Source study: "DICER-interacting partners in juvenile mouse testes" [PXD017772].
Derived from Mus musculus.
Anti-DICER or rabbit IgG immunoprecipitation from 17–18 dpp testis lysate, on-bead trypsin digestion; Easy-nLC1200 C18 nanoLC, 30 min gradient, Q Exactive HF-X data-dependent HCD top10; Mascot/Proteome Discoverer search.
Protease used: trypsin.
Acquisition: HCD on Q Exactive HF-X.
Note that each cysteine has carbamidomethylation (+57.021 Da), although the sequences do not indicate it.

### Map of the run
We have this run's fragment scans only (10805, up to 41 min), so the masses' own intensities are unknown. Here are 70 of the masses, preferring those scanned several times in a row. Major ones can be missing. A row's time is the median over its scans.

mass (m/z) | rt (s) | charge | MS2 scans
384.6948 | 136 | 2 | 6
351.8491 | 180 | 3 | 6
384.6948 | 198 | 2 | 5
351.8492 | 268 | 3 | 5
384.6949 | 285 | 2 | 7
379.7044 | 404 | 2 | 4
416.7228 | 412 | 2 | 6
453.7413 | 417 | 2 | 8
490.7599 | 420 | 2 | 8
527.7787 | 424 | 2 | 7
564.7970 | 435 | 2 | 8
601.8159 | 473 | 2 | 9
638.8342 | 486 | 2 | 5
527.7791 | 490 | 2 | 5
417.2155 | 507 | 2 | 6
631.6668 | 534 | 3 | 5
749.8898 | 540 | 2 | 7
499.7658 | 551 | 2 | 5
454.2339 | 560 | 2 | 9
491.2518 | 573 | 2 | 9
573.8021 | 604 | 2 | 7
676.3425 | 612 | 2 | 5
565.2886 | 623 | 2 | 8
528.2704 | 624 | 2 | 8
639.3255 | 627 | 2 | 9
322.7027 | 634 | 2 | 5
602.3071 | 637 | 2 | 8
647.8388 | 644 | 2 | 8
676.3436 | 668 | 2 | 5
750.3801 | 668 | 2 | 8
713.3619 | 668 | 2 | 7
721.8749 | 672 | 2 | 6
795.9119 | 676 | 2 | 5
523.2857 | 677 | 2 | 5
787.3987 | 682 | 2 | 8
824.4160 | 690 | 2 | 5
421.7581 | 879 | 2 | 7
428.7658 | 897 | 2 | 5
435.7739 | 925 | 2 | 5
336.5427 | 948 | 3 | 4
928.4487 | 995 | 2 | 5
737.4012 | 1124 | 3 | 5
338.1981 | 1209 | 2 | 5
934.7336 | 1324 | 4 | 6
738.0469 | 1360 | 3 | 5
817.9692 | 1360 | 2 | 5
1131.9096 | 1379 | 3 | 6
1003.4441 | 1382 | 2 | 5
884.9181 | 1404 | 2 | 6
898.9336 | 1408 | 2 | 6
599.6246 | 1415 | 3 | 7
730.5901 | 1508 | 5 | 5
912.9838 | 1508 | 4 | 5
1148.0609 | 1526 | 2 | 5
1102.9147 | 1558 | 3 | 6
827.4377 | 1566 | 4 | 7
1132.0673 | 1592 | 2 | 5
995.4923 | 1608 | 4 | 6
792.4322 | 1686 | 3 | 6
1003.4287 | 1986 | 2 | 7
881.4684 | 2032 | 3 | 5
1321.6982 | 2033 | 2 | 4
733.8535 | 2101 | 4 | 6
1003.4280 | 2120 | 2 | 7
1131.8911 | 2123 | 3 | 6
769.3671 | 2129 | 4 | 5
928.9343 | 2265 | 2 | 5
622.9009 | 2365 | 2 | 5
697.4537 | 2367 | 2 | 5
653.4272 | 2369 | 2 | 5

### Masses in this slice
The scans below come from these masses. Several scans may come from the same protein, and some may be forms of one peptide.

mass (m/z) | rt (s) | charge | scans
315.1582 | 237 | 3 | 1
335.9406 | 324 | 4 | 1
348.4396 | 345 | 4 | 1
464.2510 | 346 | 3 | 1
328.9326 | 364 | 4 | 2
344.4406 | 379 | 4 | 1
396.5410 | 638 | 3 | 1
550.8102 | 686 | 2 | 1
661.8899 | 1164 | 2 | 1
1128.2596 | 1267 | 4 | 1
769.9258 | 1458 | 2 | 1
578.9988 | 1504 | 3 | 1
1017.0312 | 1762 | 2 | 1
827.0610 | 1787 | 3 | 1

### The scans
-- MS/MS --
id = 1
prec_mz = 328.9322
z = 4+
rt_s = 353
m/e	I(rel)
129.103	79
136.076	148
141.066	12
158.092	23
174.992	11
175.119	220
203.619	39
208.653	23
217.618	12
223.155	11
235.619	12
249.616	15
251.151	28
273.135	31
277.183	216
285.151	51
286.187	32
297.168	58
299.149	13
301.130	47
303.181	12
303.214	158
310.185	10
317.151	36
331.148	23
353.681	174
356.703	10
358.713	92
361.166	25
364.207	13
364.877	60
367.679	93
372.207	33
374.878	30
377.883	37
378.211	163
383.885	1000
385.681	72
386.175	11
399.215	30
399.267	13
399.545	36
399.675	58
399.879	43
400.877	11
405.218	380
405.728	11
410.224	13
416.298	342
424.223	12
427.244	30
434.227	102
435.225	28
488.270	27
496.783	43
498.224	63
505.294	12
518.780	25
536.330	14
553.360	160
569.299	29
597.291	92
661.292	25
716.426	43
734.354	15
Peaks accounted for: 175.119: y1 +R, 303.214: y2 +K, 416.298: y3 +L, 208.653: y3^2, 553.360: y4 +H, 277.183: y4^2, 716.426: y5 +Y, 358.713: y5^2, 427.244: y6^2 +H, 505.294: y7^2 +R, 405.218: y9^3 +GM(+15.99), 597.291: b5, 299.149: b5^2, 158.092: y1-NH3, 286.187: y2-NH3, 399.267: y3-NH3, 536.330: y4-NH3, 496.783: y7-NH3^2, 129.103: a2, 569.299: a5, 223.155: internal-HL-CO, 251.151: internal-HL, 273.135: internal-HY-CO, 301.130: internal-HY, 361.166: internal-GM(+15.99)R, 498.224: internal-GM(+15.99)RH, 136.076: Imm-Y
Potential peptides:
1. VGM(+15.99)RHYHLKR | confident
From: Large ribosomal subunit protein uL15 (Rpl27a, P14115)

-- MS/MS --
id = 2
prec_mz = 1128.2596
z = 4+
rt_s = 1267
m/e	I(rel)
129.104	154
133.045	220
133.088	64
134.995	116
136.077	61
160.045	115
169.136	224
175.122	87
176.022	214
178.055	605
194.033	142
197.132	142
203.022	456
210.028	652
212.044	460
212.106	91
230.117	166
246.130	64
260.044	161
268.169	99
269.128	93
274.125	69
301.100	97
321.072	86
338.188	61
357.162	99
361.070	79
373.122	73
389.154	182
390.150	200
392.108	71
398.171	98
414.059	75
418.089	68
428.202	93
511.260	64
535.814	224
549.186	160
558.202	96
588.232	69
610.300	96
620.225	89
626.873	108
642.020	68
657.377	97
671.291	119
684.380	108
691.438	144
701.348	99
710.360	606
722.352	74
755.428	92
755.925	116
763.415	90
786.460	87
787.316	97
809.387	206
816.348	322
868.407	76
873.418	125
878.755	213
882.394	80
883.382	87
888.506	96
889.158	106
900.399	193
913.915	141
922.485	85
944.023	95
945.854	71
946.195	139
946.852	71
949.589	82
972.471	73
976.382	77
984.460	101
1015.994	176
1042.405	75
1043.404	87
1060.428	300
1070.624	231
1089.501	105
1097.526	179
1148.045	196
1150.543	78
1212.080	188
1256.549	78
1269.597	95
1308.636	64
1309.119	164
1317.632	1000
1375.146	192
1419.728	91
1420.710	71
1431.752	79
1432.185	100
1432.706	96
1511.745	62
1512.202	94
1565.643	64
Peaks accounted for: none
Potential peptides: unassigned

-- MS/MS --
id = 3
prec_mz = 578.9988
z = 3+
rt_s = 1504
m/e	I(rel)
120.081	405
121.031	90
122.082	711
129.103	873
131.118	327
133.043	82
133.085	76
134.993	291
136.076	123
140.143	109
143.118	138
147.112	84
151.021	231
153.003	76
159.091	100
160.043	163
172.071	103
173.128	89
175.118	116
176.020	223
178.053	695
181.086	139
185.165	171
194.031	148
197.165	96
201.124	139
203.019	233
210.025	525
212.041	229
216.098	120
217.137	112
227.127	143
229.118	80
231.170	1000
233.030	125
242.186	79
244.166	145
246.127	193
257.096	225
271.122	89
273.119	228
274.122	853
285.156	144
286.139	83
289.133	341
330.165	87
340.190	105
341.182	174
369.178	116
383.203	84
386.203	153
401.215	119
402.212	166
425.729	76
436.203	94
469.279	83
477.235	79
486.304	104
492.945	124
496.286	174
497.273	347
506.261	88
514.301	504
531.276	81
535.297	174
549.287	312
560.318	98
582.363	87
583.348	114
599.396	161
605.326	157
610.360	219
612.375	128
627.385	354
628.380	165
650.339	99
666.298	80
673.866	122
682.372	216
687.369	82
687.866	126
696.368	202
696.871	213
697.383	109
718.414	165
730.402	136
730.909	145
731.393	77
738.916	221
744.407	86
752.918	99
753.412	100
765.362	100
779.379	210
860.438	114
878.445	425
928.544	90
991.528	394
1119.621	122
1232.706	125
Peaks accounted for: 231.170: y2 +LV, 274.122: b2 +IC, 402.212: b3 +K, 549.287: b4 +F, 650.339: b5 +T, 779.379: b6 +E, 878.445: b7 +V, 991.528: b8 +L, 1119.621: b9 +K, 560.318: b9^2, 696.368: b12^2 +TNG, 752.918: b13^2 +L, 531.276: b4-H2O, 860.438: b7-H2O, 687.369: b12-H2O^2, 687.866: b12-NH3^2, 744.407: b13-NH3^2, 246.127: a2, 273.119: internal-TNG, 285.156: internal-NGL, 330.165: internal-TEV, 386.203: internal-TNGL, 401.215: internal-KTNG, 436.203: internal-CKF, 477.235: internal-FTEV, 506.261: internal-KFTE, 120.081: Imm-F, 133.043: Imm-C(cam), 696.871: b12^2 13C
Potential peptides:
1. ICKFTEVLKTNGLLV | confident
From: Large ribosomal subunit protein uL13 (Rpl13a, P19253)

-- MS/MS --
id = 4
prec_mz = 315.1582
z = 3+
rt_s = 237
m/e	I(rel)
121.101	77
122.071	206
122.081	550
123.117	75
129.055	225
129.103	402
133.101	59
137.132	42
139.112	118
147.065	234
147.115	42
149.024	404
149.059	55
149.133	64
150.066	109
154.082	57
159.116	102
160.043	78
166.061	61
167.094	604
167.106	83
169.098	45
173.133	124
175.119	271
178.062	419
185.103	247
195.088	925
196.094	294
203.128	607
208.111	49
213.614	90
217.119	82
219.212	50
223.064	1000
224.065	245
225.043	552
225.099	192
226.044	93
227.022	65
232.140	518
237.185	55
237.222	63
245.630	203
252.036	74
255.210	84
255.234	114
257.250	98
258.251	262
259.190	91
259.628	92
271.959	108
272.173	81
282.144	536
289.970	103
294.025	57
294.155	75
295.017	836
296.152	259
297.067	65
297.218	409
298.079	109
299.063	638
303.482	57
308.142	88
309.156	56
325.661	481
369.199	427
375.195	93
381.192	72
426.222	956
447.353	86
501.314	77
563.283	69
Peaks accounted for: 175.119: y1 +R, 232.140: y2 +G, 369.199: y3 +H, 185.103: y3^2, 426.222: y4 +G, 213.614: y4^2, 563.283: y5 +H, 282.144: y5^2, 325.661: y6^2 +S, 375.195: y7^2 +V, 296.152: y8^3 +H, 195.088: b2 +GH, 294.155: b3 +V, 381.192: b4 +S, 259.628: b5^2 +H, 167.094: a2, 309.156: precursor-H2O^3
Potential peptides:
1. GHVSHGHGR | confident
From: Large ribosomal subunit protein uL15 (Rpl27a, P14115)

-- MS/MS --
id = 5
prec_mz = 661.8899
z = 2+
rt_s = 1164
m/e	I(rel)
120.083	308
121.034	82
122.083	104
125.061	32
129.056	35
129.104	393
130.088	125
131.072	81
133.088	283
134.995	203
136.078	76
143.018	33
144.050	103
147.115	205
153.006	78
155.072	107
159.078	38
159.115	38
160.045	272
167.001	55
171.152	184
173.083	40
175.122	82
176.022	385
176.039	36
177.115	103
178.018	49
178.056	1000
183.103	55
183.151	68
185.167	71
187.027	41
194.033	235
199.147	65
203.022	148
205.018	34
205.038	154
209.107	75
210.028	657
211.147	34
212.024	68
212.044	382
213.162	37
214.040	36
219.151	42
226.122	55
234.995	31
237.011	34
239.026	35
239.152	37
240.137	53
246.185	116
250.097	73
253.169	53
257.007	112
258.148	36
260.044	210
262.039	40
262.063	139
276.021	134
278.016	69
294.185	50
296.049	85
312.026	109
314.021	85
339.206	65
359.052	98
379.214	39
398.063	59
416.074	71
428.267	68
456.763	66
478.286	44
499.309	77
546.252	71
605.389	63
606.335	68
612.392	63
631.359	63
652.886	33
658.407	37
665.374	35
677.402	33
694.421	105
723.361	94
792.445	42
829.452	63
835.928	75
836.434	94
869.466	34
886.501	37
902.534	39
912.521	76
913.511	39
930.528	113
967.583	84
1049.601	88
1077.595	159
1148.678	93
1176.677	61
Peaks accounted for: 147.115: y1 +K, 246.185: y2 +V, 665.374: y6, 658.407: b5, 930.528: b8 +NGT, 1077.595: b9 +F, 1176.677: b10 +V, 129.104: y1-H2O, 130.088: y1-NH3, 253.169: b2-NH3, 912.521: b8-H2O, 913.511: b8-NH3, 456.763: b8-H2O^2, 902.534: a8, 1049.601: a9, 1148.678: a10, 652.886: precursor-H2O^2, 120.083: Imm-F
Potential peptides:
1. LRQIFNGTFVK | fairly confident
From: Large ribosomal subunit protein uL30 (Rpl7, P14148)

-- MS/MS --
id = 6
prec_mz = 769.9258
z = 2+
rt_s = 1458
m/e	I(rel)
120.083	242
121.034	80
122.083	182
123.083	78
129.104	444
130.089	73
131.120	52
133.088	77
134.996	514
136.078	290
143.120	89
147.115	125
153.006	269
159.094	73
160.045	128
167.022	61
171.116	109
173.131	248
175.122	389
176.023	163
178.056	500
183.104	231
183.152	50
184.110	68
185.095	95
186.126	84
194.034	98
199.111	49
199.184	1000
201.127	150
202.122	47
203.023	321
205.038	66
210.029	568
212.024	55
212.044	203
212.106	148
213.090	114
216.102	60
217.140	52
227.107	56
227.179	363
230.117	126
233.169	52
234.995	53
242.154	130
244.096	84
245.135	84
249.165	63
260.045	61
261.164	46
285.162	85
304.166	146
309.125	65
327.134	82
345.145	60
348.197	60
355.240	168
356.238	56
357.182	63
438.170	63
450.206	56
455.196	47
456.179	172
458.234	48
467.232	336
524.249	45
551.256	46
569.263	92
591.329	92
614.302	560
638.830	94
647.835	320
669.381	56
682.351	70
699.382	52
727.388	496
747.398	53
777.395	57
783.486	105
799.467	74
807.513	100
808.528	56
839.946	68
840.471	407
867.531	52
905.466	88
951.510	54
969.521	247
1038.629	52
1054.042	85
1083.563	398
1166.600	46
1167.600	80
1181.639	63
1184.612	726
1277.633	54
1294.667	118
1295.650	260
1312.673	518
Peaks accounted for: 175.122: y1 +R, 304.166: y2 +E, 467.232: y3 +Y, 614.302: y4 +F, 727.388: y5 +L, 840.471: y6 +L, 969.521: y7 +E, 1083.563: y8 +N, 1184.612: y9 +T, 1312.673: y10 +Q, 227.179: b2 +II, 355.240: b3 +Q, 699.382: b6 +TNE, 450.206: y3-NH3, 951.510: y7-H2O, 1166.600: y9-H2O, 1294.667: y10-H2O, 1295.650: y10-NH3, 647.835: y10-H2O^2, 682.351: b6-NH3, 199.184: a2, 202.122: internal-QT-CO, 212.106: internal-QT-H2O, 216.102: internal-TN, 230.117: internal-QT, 233.169: internal-LF-CO, 242.154: internal-IQ, 244.096: internal-NE, 261.164: internal-LF, 327.134: internal-TNE-H2O, 345.145: internal-TNE, 357.182: internal-NEL, 458.234: internal-TNEL, 120.083: Imm-F, 136.078: Imm-Y
Potential peptides:
1. IIQTNELLFYER | fairly confident
From: SHC SH2 domain-binding protein 1 (Shcbp1, Q9Z179)

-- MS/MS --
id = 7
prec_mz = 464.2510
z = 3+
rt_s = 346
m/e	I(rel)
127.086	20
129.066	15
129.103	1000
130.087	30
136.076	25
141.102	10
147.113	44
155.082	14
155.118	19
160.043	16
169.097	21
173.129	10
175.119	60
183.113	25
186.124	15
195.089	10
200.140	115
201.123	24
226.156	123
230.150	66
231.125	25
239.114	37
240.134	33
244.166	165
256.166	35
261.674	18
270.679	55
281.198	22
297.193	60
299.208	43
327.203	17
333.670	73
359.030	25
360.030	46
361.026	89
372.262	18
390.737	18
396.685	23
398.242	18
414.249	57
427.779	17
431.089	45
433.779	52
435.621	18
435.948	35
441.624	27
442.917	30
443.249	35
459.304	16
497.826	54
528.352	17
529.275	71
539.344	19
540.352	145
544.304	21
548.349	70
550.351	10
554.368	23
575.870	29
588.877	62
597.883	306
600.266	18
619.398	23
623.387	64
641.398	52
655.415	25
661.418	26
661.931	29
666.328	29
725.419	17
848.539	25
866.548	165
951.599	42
Peaks accounted for: 175.119: y1 +R, 414.249: y4 +APA, 529.275: y5 +D, 666.328: y6 +H, 333.670: y6^2, 544.304: y10^2, 725.419: b6, 661.418: b6-CH4SO, 442.917: precursor-CH4SO^3, 443.249: precursor-CH4SO^3 13C
Potential peptides:
1. M(+15.99)RPPVKHDAPAR | fairly confident
From: Double-stranded RNA-binding protein Staufen homolog 1 (Stau1, Q9Z108)

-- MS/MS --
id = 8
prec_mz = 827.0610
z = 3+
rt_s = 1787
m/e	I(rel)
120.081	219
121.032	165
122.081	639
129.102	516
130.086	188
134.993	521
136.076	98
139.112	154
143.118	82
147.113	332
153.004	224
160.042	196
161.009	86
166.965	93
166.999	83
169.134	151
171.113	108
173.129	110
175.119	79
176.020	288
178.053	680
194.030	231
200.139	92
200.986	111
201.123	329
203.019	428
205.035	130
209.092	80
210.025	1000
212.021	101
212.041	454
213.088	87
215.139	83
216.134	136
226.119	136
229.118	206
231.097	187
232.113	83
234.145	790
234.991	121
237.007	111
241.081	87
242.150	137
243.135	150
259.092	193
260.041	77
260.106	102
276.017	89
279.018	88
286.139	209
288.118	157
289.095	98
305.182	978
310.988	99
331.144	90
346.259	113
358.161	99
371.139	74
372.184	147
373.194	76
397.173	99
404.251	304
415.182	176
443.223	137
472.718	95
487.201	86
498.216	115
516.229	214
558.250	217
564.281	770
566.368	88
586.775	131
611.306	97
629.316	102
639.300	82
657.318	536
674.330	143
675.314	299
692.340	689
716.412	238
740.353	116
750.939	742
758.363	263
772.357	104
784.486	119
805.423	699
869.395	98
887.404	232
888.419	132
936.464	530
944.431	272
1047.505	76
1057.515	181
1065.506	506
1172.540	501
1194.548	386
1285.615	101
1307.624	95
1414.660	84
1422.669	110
Peaks accounted for: 147.113: y1 +K, 234.145: y2 +S, 305.182: y3 +A, 404.251: y4 +V, 564.281: y5 +C, 692.340: y6 +Q, 805.423: y7 +L, 936.464: y8 +M, 1065.506: y9 +E, 1194.548: y10 +E, 1307.624: y11 +L, 1422.669: y12 +D, 372.184: b3 +NKE, 443.223: b4 +A, 558.250: b5 +D, 657.318: b6 +V, 758.363: b7 +T, 887.404: b8 +E, 944.431: b9 +G, 472.718: b9^2, 1057.515: b10 +L, 1172.540: b11 +D, 586.775: b11^2, 1285.615: b12 +L, 1414.660: b13 +E, 772.357: b14^2 +E, 129.102: y1-H2O, 130.086: y1-NH3, 216.134: y2-H2O, 674.330: y6-H2O, 675.314: y6-NH3, 1047.505: y9-H2O, 226.119: b2-NH3, 740.353: b7-H2O, 869.395: b8-H2O, 143.118: internal-GL-CO, 171.113: internal-GL, 173.129: internal-VT-CO, 201.123: internal-VT, 213.088: internal-TE-H2O, 215.139: internal-LE-CO, 229.118: internal-LD, 231.097: internal-TE, 232.113: internal-CV-CO, 241.081: internal-EE-H2O, 242.150: internal-LQ, 243.135: internal-LE, 259.092: internal-EE, 260.106: internal-CV, 286.139: internal-ADV, 288.118: internal-TEG, 289.095: internal-QC, 331.144: internal-CVA, 358.161: internal-DLE, 415.182: internal-EADV, 487.201: internal-DLEE
Potential peptides:
1. NKEADVTEGLDLEEMLQCVASK | confident
From: SHC SH2 domain-binding protein 1 (Shcbp1, Q9Z179)

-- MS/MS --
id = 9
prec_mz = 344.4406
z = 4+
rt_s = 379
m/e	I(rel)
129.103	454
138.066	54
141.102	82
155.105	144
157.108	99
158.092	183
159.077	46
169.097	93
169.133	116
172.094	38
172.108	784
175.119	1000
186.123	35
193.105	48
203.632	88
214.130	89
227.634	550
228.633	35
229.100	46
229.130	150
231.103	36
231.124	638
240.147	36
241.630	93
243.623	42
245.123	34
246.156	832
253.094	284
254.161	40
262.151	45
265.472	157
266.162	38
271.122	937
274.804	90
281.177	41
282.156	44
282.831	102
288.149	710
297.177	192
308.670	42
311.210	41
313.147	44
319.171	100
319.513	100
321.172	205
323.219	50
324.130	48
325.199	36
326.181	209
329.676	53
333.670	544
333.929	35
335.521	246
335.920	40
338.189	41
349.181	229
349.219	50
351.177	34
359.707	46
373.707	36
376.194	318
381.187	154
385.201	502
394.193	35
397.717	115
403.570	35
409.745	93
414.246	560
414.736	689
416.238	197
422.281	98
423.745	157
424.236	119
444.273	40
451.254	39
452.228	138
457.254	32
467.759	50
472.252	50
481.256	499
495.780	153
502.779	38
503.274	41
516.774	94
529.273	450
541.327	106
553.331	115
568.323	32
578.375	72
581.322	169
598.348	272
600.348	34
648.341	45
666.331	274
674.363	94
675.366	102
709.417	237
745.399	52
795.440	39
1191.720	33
Against scan 7, the neutral mass is about 16.00 Da lighter. Shared peaks include scan 7's y1, y4, y5, y6 and y6^2. Shifted by that mass: that scan's b6 to 709.417.
Peaks accounted for: 175.119: y1 +R, 246.156: y2 +A, 172.108: y3^2 +P, 414.246: y4 +A, 529.273: y5 +D, 666.331: y6 +H, 333.670: y6^2, 397.717: y7^2 +K, 495.780: y9^2 +PV, 288.149: b2 +MR, 385.201: b3 +P, 193.105: b3^2, 241.630: b4^2 +P, 581.322: b5 +V, 709.417: b6 +K, 423.745: b7^2 +H, 282.831: b7^3, 481.256: b8^2 +D, 321.172: b8^3, 516.774: b9^2 +A, 157.108: y1-H2O, 158.092: y1-NH3, 229.130: y2-NH3, 325.199: y3-H2O, 326.181: y3-NH3, 271.122: b2-NH3, 414.736: b7-H2O^2, 472.252: b8-H2O^2, 553.331: a5, 141.102: internal-AP-CO, 169.097: internal-AP, 253.094: internal-HD, 254.161: internal-RP, 266.162: internal-KH, 324.130: internal-HDA, 381.187: internal-KHD, 452.228: internal-KHDA, 674.363: internal-PPVKHD
Potential peptides:
1. MRPPVKHDAPAR | confident
From: Double-stranded RNA-binding protein Staufen homolog 1 (Stau1, Q9Z108)

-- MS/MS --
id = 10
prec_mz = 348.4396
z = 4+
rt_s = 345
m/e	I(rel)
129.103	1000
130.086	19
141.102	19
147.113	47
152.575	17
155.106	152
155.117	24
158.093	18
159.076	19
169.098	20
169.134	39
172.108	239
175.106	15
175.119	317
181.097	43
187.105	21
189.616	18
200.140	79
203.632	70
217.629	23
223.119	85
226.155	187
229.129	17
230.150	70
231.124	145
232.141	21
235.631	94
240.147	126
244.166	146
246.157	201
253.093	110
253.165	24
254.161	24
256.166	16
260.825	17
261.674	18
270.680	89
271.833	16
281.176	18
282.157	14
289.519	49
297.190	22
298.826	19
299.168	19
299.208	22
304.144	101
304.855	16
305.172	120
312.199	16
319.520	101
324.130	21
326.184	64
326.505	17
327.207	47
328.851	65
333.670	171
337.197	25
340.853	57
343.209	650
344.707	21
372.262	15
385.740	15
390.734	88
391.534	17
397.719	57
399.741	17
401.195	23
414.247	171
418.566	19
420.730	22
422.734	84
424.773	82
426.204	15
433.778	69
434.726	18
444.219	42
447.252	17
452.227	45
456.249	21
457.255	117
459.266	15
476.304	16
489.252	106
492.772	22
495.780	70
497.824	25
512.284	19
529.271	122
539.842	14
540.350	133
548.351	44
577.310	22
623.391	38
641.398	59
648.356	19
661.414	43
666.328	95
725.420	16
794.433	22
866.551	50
The same neutral mass as scan 7, at another charge and at about the same time. Shared peaks include that scan's b6, y1, y4, y5, y6 and y6^2.
Peaks accounted for: 175.119: y1 +R, 246.157: y2 +A, 343.209: y3 +P, 172.108: y3^2, 414.247: y4 +A, 529.271: y5 +D, 666.328: y6 +H, 333.670: y6^2, 794.433: y7 +K, 397.719: y7^2, 447.252: y8^2 +V, 495.780: y9^2 +P, 304.144: b2 +M(+15.99)R, 152.575: b2^2, 401.195: b3 +P, 299.168: b5^2 +PV, 725.420: b6 +K, 489.252: b8^2 +HD, 326.505: b8^3, 158.093: y1-NH3, 229.129: y2-NH3, 326.184: y3-NH3, 240.147: b2-CH4SO, 337.197: b3-CH4SO, 661.414: b6-CH4SO, 422.734: b7-H2O^2, 324.130: internal-HDA, 452.227: internal-KHDA, 577.310: internal-PVKHD
Potential peptides:
1. M(+15.99)RPPVKHDAPAR | confident
From: Double-stranded RNA-binding protein Staufen homolog 1 (Stau1, Q9Z108)
Probable second peptide in the scan: AKVTKPKTPAKPK/4 at m/z 349.23, with 147.113: y1, 200.140: b2, 244.166: y2, 299.208: b3, 372.262: y3, 540.350: y5, 641.398: y6, 866.551: y8

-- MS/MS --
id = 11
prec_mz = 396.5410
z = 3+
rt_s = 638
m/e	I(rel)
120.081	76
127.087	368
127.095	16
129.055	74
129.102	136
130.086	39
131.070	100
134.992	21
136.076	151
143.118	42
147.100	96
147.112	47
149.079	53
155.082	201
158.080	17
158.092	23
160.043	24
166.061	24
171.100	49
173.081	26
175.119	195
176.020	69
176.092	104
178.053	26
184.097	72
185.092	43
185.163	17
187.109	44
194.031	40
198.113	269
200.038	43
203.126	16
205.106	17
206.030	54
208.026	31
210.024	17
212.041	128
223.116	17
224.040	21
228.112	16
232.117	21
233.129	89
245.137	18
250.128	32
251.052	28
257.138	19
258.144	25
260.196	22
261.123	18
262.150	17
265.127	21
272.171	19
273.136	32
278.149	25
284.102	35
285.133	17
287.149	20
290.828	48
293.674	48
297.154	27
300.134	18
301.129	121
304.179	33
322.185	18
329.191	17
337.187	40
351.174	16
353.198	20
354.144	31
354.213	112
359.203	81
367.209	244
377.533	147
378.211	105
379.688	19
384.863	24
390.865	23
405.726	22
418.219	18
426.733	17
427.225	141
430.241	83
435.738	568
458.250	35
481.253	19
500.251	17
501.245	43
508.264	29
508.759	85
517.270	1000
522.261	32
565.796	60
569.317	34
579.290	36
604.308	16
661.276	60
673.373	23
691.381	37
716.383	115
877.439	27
Peaks accounted for: 175.119: y1 +R, 262.150: y2 +S, 359.203: y3 +P, 430.241: y4 +A, 293.674: y5^2 +R, 367.209: y6^2 +F, 435.738: y7^2 +H, 290.828: y7^3, 517.270: y8^2 +Y, 565.796: y9^2 +P, 377.533: y9^3, 155.082: b2 +GP, 379.688: b6^2, 158.092: y1-NH3, 171.100: y3-H2O^2, 569.317: y5-NH3, 716.383: y6-NH3, 426.733: y7-H2O^2, 427.225: y7-NH3^2, 508.264: y8-H2O^2, 508.759: y8-NH3^2, 300.134: b3-H2O, 127.087: a2, 390.865: precursor-NH3^3, 185.092: internal-PS, 233.129: internal-PY-CO, 257.138: internal-HF-CO, 261.123: internal-PY, 273.136: internal-YH-CO, 285.133: internal-HF, 301.129: internal-YH, 304.179: internal-FR, 120.081: Imm-F, 136.076: Imm-Y
Potential peptides:
1. GPYHFRAPSR | confident
From: Large ribosomal subunit protein uL13 (Rpl13a, P19253)

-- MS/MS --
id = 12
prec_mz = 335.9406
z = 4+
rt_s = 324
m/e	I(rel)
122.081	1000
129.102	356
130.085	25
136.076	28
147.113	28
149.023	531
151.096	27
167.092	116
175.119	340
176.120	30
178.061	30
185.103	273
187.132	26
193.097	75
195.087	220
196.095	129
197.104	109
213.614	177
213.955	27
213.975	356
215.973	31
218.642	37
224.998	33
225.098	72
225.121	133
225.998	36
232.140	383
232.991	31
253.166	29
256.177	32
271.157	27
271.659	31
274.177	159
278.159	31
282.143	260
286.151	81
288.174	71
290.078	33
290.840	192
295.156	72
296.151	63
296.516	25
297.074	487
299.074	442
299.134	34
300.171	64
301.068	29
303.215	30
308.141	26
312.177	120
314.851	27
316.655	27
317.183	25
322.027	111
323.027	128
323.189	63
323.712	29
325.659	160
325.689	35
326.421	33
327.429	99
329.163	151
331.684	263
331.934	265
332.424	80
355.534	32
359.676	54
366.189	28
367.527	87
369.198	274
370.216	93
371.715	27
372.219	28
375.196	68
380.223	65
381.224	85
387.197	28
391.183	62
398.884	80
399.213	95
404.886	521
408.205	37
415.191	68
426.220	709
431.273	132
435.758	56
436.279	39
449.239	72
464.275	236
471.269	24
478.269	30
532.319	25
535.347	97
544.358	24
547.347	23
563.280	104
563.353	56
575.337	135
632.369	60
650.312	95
Against scan 4, the neutral mass is about 397.28 Da heavier. Shared peaks include that scan's y3^2, y4, y4^2, y5, y5^2, y6^2, y7^2 and y8^3.
Peaks accounted for: 175.119: y1 +R, 232.140: y2 +G, 369.198: y3 +H, 185.103: y3^2, 426.220: y4 +G, 213.614: y4^2, 563.280: y5 +H, 282.143: y5^2, 650.312: y6 +S, 325.659: y6^2, 375.196: y7^2 +V, 296.151: y8^3 +H, 404.886: y11^3 +LRG, 316.655: y6-H2O^2, 366.189: y7-H2O^2, 575.337: b5-NH3, 288.174: b5-NH3^2, 381.224: b7-NH3^2, 478.269: b9-NH3^2, 331.684: precursor-NH3^4, 464.275: internal-LRGH, 176.120: y1 13C, 331.934: precursor-NH3^4 13C
Potential peptides:
1. KLRGHVSHGHGR | confident
From: Large ribosomal subunit protein uL15 (Rpl27a, P14115)

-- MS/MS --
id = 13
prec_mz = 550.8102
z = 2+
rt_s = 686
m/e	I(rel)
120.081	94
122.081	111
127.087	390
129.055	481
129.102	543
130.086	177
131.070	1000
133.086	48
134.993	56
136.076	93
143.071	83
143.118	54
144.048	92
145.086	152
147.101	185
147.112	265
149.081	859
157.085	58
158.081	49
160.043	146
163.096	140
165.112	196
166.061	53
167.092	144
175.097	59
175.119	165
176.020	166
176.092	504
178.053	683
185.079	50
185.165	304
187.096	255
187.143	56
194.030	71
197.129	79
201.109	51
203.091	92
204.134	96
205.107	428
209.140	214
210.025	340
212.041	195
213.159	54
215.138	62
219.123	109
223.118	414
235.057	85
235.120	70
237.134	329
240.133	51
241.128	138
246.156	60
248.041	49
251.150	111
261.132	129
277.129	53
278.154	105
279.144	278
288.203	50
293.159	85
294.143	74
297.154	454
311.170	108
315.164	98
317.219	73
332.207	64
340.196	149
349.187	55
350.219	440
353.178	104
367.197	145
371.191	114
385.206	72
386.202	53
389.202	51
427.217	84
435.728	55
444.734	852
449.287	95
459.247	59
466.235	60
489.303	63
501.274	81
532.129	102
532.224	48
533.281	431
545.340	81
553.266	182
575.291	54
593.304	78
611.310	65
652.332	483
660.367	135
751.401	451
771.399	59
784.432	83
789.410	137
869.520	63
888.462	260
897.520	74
Peaks accounted for: 147.112: y1 +K, 278.154: y2 +M, 466.235: y4 +ST, 553.266: y5 +S, 652.332: y6 +V, 751.401: y7 +V, 888.462: y8 +H, 444.734: y8^2, 501.274: y9^2 +I, 213.159: b2 +VI, 350.219: b3 +H, 449.287: b4 +V, 129.102: y1-H2O, 130.086: y1-NH3, 367.197: y7-H2O^2, 435.728: y8-H2O^2, 332.207: b3-H2O, 185.165: a2
Potential peptides:
1. VIHVVSSTMK | confident
From: SHC SH2 domain-binding protein 1 (Shcbp1, Q9Z179)

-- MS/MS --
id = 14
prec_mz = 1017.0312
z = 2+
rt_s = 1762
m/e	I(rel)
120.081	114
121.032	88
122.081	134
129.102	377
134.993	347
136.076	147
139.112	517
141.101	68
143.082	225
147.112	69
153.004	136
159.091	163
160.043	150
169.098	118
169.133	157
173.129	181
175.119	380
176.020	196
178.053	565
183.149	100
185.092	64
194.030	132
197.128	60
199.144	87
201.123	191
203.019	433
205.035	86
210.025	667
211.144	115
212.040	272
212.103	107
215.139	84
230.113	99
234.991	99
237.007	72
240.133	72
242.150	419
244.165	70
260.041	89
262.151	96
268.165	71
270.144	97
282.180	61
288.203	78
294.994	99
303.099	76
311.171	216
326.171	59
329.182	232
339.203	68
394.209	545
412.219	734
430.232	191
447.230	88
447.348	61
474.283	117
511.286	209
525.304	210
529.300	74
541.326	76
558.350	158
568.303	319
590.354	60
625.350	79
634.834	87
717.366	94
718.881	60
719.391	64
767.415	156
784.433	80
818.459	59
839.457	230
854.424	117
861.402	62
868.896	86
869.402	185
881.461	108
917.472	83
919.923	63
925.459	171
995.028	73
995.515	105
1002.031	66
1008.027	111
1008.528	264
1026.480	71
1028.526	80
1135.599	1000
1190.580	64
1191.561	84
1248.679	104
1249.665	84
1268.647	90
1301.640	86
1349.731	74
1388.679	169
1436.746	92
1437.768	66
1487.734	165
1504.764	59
Peaks accounted for: 175.119: y1 +R, 288.203: y2 +L, 558.350: y4 +NR, 784.433: y6 +PE, 1504.764: y12, 201.123: b2 +SI, 329.182: b3 +Q, 430.232: b4 +T, 529.300: b5 +V, 1135.599: b10, 541.326: y4-NH3, 767.415: y6-NH3, 881.461: y7-NH3, 1028.526: y8-NH3, 1301.640: y10-NH3, 1388.679: y11-NH3, 1487.734: y12-NH3, 311.171: b3-H2O, 412.219: b4-H2O, 511.286: b5-H2O, 173.129: a2, 1008.027: precursor-H2O^2, 1008.528: precursor-NH3^2, 120.081: Imm-F
Potential peptides:
1. SIQTVVSCLFNPENRLR | confident
From: Deleted in azoospermia-like (Dazl, Q64368)

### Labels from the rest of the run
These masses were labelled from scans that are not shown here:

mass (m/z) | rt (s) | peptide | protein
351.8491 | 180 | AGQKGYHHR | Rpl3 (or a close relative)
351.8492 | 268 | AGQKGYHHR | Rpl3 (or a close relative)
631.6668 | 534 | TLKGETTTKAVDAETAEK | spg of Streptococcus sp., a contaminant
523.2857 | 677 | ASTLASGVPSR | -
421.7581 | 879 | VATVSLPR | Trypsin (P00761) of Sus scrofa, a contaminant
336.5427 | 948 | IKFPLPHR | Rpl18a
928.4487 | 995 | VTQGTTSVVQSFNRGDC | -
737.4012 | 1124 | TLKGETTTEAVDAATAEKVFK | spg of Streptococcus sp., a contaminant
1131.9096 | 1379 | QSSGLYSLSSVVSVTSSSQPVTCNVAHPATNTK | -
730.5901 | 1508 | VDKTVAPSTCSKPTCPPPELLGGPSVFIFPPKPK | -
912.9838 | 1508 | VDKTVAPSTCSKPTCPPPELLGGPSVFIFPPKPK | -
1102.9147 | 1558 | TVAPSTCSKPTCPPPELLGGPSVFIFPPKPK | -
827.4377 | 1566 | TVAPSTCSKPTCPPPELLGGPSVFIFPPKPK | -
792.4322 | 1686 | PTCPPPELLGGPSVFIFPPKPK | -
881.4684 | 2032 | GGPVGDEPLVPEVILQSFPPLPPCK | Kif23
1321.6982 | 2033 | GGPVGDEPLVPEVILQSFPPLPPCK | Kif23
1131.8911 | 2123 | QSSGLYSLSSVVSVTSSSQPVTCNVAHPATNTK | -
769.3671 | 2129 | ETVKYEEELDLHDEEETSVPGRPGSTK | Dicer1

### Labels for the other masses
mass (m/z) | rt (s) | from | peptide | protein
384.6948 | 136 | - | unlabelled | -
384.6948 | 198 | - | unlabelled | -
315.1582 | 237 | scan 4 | GHVSHGHGR | Rpl27a
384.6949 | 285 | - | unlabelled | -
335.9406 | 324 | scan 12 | KLRGHVSHGHGR | Rpl27a
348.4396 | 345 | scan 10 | M(+15.99)RPPVKHDAPAR | Stau1
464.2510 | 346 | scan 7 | M(+15.99)RPPVKHDAPAR | Stau1
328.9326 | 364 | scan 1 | VGM(+15.99)RHYHLKR | Rpl27a
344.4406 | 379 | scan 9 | MRPPVKHDAPAR | Stau1
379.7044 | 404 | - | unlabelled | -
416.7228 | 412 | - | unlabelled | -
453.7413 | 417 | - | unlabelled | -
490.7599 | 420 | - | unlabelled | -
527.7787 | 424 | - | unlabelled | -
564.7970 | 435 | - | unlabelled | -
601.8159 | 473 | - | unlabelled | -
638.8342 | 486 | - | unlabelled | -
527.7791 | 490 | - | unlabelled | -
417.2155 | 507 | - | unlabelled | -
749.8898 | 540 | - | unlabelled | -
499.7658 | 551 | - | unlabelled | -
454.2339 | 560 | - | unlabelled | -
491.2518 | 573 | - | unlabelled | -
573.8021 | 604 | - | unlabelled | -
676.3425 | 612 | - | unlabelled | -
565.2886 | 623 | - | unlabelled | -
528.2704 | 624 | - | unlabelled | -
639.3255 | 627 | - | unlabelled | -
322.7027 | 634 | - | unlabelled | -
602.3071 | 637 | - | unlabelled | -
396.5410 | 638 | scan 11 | GPYHFRAPSR | Rpl13a
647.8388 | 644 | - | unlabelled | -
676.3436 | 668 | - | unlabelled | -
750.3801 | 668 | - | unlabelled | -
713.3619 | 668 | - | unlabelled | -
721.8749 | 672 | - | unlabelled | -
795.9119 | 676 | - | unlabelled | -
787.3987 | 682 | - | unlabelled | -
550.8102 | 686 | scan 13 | VIHVVSSTMK | Shcbp1
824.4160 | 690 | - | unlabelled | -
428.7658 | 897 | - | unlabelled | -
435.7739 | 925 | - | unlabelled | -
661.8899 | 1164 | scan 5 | LRQIFNGTFVK | Rpl7
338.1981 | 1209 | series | probably a PEG-type polymer or detergent, one of a series 44.026 Da apart in neutral mass | -
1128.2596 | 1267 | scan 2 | unlabelled | -
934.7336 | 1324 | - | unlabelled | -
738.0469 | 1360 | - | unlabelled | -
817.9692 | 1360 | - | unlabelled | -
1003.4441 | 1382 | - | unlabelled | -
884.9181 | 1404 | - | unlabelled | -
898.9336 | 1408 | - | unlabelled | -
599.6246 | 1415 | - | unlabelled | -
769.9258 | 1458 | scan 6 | IIQTNELLFYER | Shcbp1
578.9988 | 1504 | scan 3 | ICKFTEVLKTNGLLV | Rpl13a
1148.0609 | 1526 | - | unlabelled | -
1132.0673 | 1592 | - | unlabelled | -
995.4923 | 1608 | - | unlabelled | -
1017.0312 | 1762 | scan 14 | SIQTVVSCLFNPENRLR | Dazl
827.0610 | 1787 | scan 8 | NKEADVTEGLDLEEMLQCVASK | Shcbp1
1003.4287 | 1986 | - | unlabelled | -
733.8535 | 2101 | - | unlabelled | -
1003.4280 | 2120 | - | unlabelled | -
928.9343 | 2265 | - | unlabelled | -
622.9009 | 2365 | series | probably a PEG-type polymer or detergent, one of a series 44.026 Da apart in neutral mass | -
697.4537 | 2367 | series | probably a PEG-type polymer or detergent, one of a series 44.026 Da apart in neutral mass | -
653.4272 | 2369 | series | probably a PEG-type polymer or detergent, one of a series 44.026 Da apart in neutral mass | -

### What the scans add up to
- Scans 1, 4 and 12: 3 peptides of Large ribosomal subunit protein uL15 (Rpl27a, P14115). These scans cover residues 10-21 and 56-65 of its 148 residues.
- Scans 3 and 11: 2 peptides of Large ribosomal subunit protein uL13 (Rpl13a, P19253). These scans cover residues 69-78 and 189-203 of its 203 residues.
- Scans 6, 8 and 13: 3 peptides of SHC SH2 domain-binding protein 1 (Shcbp1, Q9Z179). These scans cover residues 70-81, 331-340 and 571-592 of its 668 residues.